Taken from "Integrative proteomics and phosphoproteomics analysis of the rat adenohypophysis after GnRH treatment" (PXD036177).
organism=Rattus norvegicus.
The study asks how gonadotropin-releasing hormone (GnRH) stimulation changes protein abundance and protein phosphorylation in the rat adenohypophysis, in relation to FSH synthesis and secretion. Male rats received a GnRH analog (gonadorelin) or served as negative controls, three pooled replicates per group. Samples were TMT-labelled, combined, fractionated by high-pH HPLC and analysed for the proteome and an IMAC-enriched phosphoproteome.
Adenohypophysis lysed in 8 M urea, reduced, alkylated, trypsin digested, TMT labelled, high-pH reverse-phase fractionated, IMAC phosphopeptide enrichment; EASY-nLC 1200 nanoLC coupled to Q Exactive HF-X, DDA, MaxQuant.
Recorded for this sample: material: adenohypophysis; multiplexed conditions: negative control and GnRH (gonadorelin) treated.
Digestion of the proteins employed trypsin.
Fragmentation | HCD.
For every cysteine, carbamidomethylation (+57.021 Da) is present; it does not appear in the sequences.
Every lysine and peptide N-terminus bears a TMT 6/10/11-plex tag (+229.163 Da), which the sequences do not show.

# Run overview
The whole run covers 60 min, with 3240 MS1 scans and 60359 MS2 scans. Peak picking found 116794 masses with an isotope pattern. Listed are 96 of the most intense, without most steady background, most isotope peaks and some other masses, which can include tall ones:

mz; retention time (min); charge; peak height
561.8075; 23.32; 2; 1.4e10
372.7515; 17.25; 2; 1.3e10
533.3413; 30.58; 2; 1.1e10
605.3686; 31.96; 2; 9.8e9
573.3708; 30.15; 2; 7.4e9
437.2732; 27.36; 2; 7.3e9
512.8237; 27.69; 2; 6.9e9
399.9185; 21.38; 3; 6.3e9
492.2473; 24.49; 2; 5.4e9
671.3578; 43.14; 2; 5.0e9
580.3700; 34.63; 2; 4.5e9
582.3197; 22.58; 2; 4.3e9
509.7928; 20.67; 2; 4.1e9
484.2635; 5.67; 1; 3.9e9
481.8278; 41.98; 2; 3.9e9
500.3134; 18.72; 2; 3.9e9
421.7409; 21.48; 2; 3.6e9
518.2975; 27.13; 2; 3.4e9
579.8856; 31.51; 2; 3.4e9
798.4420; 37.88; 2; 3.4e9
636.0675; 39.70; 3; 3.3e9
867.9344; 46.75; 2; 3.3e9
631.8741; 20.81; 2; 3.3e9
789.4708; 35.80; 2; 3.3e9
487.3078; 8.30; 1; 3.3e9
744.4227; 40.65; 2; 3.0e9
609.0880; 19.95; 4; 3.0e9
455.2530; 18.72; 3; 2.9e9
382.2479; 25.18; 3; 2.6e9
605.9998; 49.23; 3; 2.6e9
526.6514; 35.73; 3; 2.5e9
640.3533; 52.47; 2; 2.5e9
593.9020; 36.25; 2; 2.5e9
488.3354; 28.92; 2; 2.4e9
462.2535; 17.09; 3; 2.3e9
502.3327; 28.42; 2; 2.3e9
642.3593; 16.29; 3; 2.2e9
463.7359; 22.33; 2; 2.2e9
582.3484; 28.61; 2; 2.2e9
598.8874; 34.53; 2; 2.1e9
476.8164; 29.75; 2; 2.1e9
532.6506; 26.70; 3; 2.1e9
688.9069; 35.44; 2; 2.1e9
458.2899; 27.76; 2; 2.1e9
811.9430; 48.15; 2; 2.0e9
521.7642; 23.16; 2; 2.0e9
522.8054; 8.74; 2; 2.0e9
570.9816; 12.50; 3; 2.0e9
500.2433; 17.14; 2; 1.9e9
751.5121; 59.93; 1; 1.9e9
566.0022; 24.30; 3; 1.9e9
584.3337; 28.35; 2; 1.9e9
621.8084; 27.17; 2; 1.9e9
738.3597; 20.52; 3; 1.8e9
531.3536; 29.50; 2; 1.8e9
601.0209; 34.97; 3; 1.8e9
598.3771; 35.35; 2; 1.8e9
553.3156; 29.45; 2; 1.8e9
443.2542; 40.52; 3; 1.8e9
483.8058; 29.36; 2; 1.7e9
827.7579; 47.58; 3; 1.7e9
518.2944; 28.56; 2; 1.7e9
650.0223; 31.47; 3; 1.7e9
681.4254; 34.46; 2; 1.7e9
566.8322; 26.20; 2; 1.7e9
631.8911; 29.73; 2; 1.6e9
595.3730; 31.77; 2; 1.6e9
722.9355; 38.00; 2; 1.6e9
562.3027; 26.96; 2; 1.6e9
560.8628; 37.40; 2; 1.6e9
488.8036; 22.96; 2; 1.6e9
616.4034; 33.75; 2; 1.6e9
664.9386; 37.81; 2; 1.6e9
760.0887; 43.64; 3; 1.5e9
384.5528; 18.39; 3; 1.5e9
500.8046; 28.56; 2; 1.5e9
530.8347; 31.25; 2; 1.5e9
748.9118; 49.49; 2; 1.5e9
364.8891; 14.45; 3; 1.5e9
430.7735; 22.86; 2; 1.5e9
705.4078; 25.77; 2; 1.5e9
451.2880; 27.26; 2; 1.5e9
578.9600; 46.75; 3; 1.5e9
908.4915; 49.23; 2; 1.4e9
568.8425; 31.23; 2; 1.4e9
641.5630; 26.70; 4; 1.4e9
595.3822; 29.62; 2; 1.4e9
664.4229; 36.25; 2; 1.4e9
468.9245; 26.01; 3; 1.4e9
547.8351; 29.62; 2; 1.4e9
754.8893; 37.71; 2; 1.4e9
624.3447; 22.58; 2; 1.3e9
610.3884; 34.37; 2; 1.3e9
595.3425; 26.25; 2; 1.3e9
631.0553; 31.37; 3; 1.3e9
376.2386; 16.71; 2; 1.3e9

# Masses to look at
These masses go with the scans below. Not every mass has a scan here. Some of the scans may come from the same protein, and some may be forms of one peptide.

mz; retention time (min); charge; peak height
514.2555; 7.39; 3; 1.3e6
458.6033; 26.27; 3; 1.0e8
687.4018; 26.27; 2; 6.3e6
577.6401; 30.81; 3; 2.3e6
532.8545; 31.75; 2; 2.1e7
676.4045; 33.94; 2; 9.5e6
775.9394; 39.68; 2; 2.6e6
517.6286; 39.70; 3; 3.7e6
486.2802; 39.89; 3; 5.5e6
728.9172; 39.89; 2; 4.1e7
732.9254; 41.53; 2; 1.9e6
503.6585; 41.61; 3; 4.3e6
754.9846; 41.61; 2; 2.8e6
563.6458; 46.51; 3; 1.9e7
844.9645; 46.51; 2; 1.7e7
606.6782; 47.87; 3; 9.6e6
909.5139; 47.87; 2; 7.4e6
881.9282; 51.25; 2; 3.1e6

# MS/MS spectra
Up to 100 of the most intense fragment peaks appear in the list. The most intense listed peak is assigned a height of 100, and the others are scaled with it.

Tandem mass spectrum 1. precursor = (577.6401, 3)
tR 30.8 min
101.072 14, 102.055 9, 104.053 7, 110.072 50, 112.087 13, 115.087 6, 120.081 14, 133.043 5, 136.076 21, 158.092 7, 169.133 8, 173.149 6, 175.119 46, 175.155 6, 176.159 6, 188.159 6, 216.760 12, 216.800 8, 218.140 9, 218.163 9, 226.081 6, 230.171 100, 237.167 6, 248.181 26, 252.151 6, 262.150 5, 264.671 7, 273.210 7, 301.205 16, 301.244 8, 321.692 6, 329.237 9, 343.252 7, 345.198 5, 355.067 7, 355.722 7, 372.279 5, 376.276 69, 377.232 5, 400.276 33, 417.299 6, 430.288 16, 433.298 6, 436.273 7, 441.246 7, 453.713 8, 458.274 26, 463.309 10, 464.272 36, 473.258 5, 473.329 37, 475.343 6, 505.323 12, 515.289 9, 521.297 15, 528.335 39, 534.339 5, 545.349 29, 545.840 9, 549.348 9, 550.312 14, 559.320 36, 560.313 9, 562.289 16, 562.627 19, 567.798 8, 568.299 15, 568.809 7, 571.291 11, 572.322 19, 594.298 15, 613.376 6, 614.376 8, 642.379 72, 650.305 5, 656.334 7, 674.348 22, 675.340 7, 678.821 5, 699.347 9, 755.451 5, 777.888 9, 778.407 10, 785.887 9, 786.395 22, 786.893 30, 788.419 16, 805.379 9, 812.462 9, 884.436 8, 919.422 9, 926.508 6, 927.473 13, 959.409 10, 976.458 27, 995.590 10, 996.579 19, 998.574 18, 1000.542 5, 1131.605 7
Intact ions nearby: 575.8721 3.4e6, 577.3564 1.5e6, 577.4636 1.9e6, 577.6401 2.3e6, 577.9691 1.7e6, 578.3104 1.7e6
Hits:
1) AVQNIGNMDTPVSR - 0.99
Ion assignments:
- whole tag, 230.171
- b4, 642.379
- y1, 175.119
- b3, 528.335
- y5, 559.320
- b2, 400.276
- y9, 976.458
- y4, 458.274
- y6, 674.348
- b1, 301.205
- imm. Q, 101.072
- imm. R-NH3, 112.087
- y9-NH3, 959.409
- y8, 919.422
- y7, 805.379
- y4-NH3, 441.246
- y6-H2O, 656.334
- imm. M, 104.053
- y1-NH3, 158.092
- a1, 273.210
- b7, 926.508
- y2, 262.150
- b5, 755.451
- a2, 372.279

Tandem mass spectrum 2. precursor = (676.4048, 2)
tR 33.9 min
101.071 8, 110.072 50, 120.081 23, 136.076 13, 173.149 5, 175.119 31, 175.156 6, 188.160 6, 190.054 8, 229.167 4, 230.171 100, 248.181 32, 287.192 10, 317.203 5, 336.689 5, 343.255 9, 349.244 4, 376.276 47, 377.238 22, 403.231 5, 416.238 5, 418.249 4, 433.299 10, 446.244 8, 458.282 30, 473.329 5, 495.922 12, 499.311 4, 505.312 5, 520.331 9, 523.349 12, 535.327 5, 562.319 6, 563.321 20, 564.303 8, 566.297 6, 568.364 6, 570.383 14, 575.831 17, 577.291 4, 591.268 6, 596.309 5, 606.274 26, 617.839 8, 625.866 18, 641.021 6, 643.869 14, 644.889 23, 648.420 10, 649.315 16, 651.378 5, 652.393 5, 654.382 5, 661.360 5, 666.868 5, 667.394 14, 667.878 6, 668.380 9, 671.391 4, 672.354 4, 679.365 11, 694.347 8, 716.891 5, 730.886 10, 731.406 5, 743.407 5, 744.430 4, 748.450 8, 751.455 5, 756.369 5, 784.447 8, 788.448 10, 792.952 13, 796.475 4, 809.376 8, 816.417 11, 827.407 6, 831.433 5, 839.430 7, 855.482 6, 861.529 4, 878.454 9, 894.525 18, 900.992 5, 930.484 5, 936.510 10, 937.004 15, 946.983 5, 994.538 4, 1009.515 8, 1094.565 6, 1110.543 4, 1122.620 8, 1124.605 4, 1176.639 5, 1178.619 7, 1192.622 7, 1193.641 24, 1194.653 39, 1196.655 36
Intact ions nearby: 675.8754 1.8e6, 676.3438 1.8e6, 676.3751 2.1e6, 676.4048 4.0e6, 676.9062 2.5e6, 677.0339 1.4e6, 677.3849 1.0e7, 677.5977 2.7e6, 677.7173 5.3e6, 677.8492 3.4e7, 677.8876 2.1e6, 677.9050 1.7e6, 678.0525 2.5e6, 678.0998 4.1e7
Hits:
1) GPLASSSFK - 0.65
Ion assignments:
- whole tag, 230.171
- y1, 376.276
- imm. F, 120.081
- p-H2O 2+, 667.394
- y2, 523.349
- b1, 287.192
- p-NH3 2+ 13C, 668.380
- y5, 784.447
- p-NH3 2+, 667.878
- b4, 568.364
- y6, 855.482

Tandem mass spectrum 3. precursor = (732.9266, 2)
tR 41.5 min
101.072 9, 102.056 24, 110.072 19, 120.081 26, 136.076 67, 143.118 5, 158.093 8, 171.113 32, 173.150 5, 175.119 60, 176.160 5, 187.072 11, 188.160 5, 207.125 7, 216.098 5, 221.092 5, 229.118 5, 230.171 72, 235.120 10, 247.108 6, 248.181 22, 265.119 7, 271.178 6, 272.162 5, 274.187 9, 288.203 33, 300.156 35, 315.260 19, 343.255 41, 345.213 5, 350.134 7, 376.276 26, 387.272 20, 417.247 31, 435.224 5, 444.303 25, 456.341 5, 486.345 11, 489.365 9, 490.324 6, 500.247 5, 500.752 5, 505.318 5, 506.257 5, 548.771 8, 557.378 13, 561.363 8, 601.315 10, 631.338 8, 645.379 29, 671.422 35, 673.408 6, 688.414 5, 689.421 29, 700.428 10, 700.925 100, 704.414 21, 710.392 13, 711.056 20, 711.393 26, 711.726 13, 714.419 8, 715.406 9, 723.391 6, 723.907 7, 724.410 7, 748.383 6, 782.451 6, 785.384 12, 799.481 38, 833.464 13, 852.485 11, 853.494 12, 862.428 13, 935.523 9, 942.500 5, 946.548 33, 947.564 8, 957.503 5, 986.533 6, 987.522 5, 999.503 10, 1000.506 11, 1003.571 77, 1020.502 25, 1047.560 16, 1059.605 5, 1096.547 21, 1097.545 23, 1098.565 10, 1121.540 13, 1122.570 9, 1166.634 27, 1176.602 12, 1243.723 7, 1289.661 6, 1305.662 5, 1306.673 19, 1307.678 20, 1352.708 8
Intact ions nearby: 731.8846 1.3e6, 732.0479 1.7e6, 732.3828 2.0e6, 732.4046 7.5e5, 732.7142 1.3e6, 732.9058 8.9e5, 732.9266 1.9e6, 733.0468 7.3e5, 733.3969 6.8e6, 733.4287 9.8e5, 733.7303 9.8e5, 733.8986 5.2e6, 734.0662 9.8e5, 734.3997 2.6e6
Hits:
1) ILEEVM[+15.9949]EK - 0.65
Ion assignments:
- p-CH4SO 2+, 700.925
- whole tag, 230.171
- b1, 343.255
- y1, 376.276
- imm. E, 102.056
- a1, 315.260
- a3, 557.378
- y7, 1122.570
- b4, 714.419
- p-NH3 2+, 724.410
- p-H2O 2+, 723.907
- y2, 505.318
- b2, 456.341
- b6-H2O, 942.500
Another precursor seems to contribute: LTPYEVDELR, 2+, precursor 732.40. Ions: y1 175.119, y2 288.203, y3 417.247, b2 444.303, y5 631.338, b4 704.414, b5 833.464, y8 1020.502, b7 1047.560, b8 1176.602

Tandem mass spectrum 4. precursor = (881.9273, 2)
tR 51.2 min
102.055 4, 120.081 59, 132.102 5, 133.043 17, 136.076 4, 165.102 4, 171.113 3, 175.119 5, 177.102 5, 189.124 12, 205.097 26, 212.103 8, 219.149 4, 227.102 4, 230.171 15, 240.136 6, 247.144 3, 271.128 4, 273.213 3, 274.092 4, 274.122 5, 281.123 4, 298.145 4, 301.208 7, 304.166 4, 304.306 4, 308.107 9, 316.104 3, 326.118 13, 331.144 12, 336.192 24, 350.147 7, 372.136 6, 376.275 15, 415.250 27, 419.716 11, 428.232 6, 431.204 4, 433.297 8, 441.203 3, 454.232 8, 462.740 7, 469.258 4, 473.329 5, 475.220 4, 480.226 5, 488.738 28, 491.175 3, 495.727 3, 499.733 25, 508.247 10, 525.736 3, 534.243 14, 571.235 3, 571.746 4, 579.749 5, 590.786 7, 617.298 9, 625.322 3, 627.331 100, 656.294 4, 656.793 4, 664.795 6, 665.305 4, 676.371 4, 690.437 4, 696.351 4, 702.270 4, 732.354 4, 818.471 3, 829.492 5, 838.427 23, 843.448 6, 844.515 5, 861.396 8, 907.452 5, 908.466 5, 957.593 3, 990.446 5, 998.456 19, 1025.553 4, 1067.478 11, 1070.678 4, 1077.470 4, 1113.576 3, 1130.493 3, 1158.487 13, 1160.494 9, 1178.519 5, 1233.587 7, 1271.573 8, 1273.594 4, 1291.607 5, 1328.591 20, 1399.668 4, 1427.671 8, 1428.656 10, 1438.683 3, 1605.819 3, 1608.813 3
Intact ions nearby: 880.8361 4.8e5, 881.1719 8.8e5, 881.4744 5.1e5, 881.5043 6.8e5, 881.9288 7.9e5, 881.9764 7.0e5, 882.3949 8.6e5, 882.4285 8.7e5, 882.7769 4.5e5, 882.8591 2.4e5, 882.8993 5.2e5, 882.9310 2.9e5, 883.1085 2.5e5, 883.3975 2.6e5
Hits:
1) ANPDPNCCLGVFGL - 0.99
Ion assignments:
- b4, 627.331
- imm. F, 120.081
- b2, 415.250
- y3, 336.192
- b6, 838.427
- b10, 1328.591
- b7, 998.456
- imm. C(cam), 133.043
- whole tag, 230.171
- b8, 1158.487
- int. CLG, 331.144
- y2, 189.124
- b11, 1427.671
- b9, 1271.573
- b1, 301.208
- int. PNC, 372.136
- y1, 132.102
- a11, 1399.668
- int. GVF, 304.166
- int. PNCCLG, 702.270
- y2-H2O, 171.113
- int. CCLG, 491.175
- a8, 1130.493
- a1, 273.213

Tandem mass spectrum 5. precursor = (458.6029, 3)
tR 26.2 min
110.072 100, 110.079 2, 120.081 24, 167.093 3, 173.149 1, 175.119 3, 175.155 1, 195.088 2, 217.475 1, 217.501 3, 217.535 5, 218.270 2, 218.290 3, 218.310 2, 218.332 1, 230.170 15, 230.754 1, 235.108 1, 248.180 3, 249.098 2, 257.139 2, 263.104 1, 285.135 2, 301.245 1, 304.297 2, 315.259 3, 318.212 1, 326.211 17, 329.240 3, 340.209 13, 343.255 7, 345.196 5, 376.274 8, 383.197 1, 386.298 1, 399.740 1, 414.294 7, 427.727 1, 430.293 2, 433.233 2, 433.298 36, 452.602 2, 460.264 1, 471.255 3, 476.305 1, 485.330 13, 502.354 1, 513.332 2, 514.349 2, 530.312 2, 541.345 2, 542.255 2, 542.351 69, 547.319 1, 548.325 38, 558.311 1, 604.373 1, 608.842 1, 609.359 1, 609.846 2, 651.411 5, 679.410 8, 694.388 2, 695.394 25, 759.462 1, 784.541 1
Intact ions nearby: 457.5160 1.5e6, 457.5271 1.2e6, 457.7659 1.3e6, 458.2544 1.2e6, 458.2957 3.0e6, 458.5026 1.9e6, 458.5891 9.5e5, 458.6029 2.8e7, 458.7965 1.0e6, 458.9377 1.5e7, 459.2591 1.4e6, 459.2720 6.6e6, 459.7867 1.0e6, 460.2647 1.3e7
Hits:
1) LAAGHFDGK - 0.99
Ion assignments:
- imm. H, 110.072
- b4, 542.351
- y3, 548.325
- y2, 433.298
- y4, 695.394
- imm. F, 120.081
- whole tag, 230.170
- b3, 485.330
- b5 2+, 340.209
- y1, 376.274
- b5, 679.410
- b2, 414.294
- b1, 343.255
- a5, 651.411
- b7 2+, 471.255
- a1, 315.259
- int. GH-CO, 167.093
- int. GH, 195.088
- int. HF-CO, 257.139
- int. HF, 285.135
- p-H2O 3+, 452.602
- y3-H2O, 530.312
- int. FD-CO, 235.108
- a2, 386.298
- int. FD, 263.104

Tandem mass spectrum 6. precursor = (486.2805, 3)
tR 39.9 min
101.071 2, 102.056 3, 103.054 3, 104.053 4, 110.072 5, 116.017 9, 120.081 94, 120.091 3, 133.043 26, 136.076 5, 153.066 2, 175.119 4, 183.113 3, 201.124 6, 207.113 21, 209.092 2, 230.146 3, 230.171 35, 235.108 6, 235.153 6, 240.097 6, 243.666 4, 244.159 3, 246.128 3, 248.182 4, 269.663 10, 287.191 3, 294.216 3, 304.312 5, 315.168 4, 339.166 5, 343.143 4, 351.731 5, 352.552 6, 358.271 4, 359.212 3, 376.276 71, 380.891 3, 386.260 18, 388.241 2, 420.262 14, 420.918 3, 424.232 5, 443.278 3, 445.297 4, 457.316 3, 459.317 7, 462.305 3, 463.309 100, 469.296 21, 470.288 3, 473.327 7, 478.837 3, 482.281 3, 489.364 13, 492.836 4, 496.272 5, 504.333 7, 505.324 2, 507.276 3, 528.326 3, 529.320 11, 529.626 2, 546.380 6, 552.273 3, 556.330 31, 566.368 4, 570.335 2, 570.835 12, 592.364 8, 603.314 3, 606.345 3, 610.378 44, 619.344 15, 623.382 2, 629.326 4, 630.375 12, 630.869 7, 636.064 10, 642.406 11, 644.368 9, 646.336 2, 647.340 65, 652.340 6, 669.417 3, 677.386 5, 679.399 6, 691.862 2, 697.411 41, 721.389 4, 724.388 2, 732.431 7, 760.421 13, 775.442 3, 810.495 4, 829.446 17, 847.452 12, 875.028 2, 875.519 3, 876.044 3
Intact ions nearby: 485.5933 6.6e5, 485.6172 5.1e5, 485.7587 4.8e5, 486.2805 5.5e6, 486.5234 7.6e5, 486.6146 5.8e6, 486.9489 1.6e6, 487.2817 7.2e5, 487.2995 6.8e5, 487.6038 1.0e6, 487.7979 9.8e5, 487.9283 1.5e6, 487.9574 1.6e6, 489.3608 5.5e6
Hits:
1) GVTCLSFSK - 0.99
Ion assignments:
- y2, 463.309
- imm. F, 120.081
- y1, 376.276
- b4, 647.340
- y3, 610.378
- y4, 697.411
- whole tag, 230.171
- imm. C(cam), 133.043
- b3-H2O, 469.296
- int. SF-CO, 207.113
- b2, 386.260
- b6-H2O, 829.446
- a4, 619.344
- b5, 760.421
- b6, 847.452
- y3-H2O, 592.364
- a3, 459.317
- a5, 732.431
- y4-H2O, 679.399
- int. SF, 235.108
- int. VT, 201.124
- y2-H2O, 445.297
- y5, 810.495
- b4-H2O, 629.326
- int. VT-H2O, 183.113
- b1, 287.191

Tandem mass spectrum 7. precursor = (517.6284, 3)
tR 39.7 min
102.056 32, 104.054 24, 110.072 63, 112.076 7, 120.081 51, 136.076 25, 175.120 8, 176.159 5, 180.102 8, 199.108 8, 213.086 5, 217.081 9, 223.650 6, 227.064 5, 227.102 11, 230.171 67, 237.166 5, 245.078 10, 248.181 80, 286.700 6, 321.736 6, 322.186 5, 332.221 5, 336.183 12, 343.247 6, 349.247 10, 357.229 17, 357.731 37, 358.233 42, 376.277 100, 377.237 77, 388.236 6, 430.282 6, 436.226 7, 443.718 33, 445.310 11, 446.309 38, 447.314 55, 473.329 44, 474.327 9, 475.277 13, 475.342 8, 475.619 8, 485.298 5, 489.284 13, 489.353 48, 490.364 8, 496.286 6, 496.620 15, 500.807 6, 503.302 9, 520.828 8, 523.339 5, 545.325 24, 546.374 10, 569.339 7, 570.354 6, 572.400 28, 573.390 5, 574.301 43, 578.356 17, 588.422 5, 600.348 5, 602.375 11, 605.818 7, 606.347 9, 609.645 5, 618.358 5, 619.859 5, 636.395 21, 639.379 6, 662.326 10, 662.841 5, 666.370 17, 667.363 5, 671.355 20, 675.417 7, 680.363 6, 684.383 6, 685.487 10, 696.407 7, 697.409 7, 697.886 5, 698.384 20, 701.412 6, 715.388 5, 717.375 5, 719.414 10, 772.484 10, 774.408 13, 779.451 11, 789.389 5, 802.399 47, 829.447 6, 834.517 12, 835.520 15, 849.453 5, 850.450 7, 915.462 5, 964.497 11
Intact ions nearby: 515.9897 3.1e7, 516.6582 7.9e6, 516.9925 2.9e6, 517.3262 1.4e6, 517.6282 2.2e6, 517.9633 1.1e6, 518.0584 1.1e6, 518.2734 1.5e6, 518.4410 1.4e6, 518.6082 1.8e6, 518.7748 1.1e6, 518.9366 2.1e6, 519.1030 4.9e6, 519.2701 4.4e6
Hits:
1) QTDPMIM[+15.9949]LK - 0.99
Ion assignments:
- y1, 376.277
- whole tag, 230.171
- y2, 489.353
- b5, 802.399
- b3, 574.301
- b1, 358.233
- y3-CH4SO, 572.400
- imm. M, 104.054
- y3, 636.395
- b4, 671.355
- y6 2+, 489.284

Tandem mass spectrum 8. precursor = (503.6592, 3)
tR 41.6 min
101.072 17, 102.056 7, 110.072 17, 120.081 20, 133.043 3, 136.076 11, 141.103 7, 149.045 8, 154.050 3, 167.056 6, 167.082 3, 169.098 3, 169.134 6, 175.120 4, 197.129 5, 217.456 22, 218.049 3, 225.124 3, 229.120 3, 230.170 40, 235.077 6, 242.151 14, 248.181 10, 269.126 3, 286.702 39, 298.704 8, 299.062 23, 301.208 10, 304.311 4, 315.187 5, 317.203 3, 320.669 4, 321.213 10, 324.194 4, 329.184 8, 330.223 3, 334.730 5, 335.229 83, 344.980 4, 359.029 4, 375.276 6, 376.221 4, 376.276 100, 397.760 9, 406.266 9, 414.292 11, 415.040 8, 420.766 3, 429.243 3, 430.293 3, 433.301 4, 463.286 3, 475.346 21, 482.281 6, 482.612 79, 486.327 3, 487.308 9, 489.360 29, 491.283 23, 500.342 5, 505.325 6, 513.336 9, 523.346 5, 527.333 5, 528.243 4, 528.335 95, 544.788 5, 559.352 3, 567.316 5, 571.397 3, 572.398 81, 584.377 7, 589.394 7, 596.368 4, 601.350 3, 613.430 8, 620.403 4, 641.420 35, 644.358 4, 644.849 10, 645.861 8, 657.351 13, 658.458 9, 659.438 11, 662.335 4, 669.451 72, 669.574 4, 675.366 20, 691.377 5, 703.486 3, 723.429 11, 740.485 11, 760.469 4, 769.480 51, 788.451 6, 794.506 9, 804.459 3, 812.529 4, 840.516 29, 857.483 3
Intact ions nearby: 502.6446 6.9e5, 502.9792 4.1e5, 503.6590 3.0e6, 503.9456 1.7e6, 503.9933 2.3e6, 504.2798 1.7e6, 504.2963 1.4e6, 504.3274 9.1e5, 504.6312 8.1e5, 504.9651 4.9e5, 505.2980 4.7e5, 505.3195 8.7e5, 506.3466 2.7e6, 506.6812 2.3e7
Hits:
1) ALNLQAPPVK - 0.99
Ion assignments:
- y1, 376.276
- b3, 528.335
- y4 2+, 335.229
- y3, 572.398
- y4, 669.451
- b5, 769.480
- whole tag, 230.170
- y3 2+, 286.702
- b4, 641.420
- b6, 840.516
- y2, 475.346
- imm. Q, 101.072
- int. LQ, 242.151
- y5, 740.485
- b2, 414.292
- b1, 301.208
- int. AP-CO, 141.103
- int. PV-CO, 169.134
- int. PV, 197.129
- a3, 500.342
- y9-NH3 2+, 596.368
- int. AP, 169.098

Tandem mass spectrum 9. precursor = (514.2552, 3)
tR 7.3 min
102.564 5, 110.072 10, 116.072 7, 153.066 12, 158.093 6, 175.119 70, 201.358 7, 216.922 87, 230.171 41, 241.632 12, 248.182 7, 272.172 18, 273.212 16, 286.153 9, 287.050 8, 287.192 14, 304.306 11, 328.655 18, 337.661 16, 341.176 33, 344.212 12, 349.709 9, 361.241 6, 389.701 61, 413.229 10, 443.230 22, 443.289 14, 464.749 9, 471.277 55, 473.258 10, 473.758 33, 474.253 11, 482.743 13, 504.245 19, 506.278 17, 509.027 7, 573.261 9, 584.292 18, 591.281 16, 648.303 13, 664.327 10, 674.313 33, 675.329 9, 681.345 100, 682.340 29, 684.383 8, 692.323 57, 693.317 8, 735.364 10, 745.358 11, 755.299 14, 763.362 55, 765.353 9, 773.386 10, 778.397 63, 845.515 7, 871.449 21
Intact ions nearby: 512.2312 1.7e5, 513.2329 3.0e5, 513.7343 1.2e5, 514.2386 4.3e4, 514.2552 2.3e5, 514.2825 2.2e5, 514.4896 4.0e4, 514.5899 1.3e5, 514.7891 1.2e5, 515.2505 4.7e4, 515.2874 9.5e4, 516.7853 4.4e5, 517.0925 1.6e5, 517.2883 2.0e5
Hits:
1) NCSTAPPGNTHR - 0.99
Ion assignments:
- y6, 681.345
- y1, 175.119
- y7, 778.397
- y7 2+, 389.701
- b4, 692.323
- b5, 763.362
- whole tag, 230.171
- b4-H2O, 674.313
- y6 2+, 341.176
- b2, 504.245
- y5, 584.292
- b3, 591.281
- b1, 344.212
- b5-H2O, 745.358
- imm. H, 110.072
- y3, 413.229
- a4, 664.327
- a5, 735.364
- b3-H2O, 573.261
- y1-NH3, 158.093

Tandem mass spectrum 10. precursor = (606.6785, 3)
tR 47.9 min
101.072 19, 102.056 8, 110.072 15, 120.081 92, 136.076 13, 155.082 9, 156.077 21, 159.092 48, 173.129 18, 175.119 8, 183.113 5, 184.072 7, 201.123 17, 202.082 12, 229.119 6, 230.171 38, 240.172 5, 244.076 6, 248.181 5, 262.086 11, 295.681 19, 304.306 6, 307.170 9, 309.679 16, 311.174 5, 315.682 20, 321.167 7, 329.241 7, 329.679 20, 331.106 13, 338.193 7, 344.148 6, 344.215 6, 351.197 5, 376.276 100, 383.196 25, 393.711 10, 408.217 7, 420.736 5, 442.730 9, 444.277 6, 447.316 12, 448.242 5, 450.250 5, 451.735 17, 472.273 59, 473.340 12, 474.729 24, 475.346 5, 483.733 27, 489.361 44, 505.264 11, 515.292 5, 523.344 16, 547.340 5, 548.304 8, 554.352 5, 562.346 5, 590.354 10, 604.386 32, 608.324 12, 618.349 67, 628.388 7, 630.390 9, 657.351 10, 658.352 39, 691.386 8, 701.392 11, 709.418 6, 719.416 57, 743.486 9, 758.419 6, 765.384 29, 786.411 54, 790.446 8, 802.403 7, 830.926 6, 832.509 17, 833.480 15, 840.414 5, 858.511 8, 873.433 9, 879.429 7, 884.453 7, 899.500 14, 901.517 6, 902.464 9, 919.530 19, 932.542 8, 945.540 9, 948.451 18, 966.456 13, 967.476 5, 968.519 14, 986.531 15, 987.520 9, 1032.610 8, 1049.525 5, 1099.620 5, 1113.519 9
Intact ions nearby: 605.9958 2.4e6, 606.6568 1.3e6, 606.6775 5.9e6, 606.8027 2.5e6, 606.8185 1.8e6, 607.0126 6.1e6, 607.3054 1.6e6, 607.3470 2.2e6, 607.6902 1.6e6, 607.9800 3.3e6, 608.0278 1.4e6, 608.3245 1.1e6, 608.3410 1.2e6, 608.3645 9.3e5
Hits:
1) NQWQLSLDDLK - 0.99
Ion assignments:
- y1, 376.276
- b2, 472.273
- y4, 719.416
- b4, 786.411
- imm. W, 159.092
- y2, 489.361
- b3, 658.352
- whole tag, 230.171
- y3, 604.386
- y6, 919.530
- imm. Q, 101.072
- y5, 832.509
- b6, 986.531
- b6-H2O, 968.519
- b5, 899.500
- y7, 1032.610
- a4, 758.419
- b1, 344.215
- int. LDD, 344.148
- y6-H2O, 901.517
- a2, 444.277
- b7, 1099.620

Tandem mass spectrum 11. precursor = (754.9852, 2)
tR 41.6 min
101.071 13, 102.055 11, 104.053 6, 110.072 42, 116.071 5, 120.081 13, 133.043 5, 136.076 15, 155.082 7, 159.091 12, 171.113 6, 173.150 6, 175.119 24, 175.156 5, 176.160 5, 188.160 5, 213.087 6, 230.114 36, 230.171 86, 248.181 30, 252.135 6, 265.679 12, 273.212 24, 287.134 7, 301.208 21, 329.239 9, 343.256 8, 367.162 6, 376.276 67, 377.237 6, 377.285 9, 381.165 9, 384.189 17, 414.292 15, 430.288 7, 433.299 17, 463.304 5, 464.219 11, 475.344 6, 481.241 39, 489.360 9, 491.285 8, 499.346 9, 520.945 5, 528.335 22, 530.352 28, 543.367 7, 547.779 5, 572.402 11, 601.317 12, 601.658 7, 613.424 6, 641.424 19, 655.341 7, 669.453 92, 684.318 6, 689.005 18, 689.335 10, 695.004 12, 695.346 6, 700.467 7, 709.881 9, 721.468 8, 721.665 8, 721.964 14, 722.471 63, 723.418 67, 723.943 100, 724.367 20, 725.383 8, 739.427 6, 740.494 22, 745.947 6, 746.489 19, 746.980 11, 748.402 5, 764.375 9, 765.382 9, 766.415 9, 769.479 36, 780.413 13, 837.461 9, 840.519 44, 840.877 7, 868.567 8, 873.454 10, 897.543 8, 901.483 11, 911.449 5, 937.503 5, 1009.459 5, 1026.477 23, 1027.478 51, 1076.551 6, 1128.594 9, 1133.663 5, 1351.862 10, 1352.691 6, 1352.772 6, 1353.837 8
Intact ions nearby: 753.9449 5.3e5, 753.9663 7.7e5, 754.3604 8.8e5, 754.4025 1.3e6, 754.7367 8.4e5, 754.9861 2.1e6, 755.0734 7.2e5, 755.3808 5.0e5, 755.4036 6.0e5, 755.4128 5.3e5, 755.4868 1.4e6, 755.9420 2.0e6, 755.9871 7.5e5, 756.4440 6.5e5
Same neutral mass as scan 8, at another charge and at about the same time. Recurring here: that scan's b4, b5, b6, y1, y2, y3, y4 and y5.
Hits:
1) ALNLQAPPVK - 0.99
Ion assignments:
- y4, 669.453
- whole tag, 230.171
- y1, 376.276
- b6, 840.519
- b5, 769.479
- a1, 273.212
- y5, 740.494
- b3, 528.335
- b1, 301.208
- b4, 641.424
- b2, 414.292
- imm. Q, 101.071
- y3, 572.402
- a4, 613.424
- y2, 475.344

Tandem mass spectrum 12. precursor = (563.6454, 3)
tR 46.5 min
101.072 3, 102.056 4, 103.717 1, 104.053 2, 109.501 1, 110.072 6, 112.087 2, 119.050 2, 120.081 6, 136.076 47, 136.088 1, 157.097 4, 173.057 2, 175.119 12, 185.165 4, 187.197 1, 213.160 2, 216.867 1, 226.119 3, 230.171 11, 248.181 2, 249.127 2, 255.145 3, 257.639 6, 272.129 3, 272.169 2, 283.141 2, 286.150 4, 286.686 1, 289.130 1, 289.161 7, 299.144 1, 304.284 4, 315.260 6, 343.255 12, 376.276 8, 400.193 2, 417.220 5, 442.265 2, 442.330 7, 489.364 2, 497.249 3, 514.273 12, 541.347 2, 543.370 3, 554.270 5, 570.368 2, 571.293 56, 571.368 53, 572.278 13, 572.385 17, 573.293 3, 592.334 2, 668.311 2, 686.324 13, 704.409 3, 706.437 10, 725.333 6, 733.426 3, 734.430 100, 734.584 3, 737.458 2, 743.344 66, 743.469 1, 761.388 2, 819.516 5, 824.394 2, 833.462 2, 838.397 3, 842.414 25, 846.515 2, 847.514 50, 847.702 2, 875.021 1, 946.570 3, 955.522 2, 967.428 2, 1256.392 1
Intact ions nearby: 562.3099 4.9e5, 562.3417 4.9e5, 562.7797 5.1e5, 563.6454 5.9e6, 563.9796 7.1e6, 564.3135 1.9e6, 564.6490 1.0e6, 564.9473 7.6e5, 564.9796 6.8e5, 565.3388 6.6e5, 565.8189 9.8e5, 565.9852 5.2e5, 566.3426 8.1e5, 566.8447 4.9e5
Hits:
1) IVEYLVGDGPQNR - 0.99
Ion assignments:
- b4, 734.430
- y7, 743.344
- y5, 571.293
- b3, 571.368
- b5, 847.514
- imm. Y, 136.076
- y8, 842.414
- y6, 686.324
- b1, 343.255
- y1, 175.119
- y4, 514.273
- whole tag, 230.171
- a4, 706.437
- b2, 442.330
- y2, 289.161
- y4 2+, 257.639
- a1, 315.260
- y7-H2O, 725.333
- a5, 819.516
- y3, 417.220
- y5-NH3, 554.270
- int. VG, 157.097
- y5 2+, 286.150
- imm. E, 102.056
- int. LV-CO, 185.165
- b6, 946.570
- y4-NH3, 497.249
- imm. Q, 101.072
- a3, 543.370
- int. PQ, 226.119
- int. GD, 173.057
- y8-H2O, 824.394
- int. GPQ, 283.141
- y4-NH3 2+, 249.127
- y3-NH3, 400.193
- int. LV, 213.160
- y6-H2O, 668.311
- imm. R-NH3, 112.087

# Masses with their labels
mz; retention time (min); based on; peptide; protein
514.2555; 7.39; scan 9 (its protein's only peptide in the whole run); NCSTAPPGNTHR; Ric3 (rests on one peptide)
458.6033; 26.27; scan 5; LAAGHFDGK; Nmral1
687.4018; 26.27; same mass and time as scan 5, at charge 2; LAAGHFDGK; Nmral1
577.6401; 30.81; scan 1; AVQNIGNMDTPVSR; Rasa4
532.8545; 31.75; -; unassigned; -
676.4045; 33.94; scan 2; GPLASSSFK (uncertain); Rasa4, if the peptide is right
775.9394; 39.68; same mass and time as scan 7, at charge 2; QTDPMIM[+15.9949]LK; Smu1
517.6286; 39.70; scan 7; QTDPMIM[+15.9949]LK; Smu1
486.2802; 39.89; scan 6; GVTCLSFSK; Smu1
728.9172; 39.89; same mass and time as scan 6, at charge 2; GVTCLSFSK; Smu1
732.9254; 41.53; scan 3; ILEEVM[+15.9949]EK (uncertain); Lnpk, if the peptide is right
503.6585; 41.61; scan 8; ALNLQAPPVK; Rasa4
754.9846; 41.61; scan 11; ALNLQAPPVK; Rasa4
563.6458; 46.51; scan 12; IVEYLVGDGPQNR; Lnpk
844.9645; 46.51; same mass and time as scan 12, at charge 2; IVEYLVGDGPQNR; Lnpk
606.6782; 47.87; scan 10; NQWQLSLDDLK; Cnp
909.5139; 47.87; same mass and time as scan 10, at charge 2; NQWQLSLDDLK; Cnp
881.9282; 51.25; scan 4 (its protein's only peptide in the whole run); ANPDPNCCLGVFGL; Tra2b (rests on one peptide)

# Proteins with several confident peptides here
- Scans 1, 8 and 11: 2 peptides of RAS p21 protein activator 4 (Rasa4, D3ZQH9). These scans cover residues 571-584 and 625-634 of its 869 residues. Scan 2 may belong here too.
- Scans 6 and 7: 2 peptides of WD40 repeat-containing protein SMU1 (Smu1, Q99M63). These scans cover residues 99-107 and 309-317 of its 513 residues.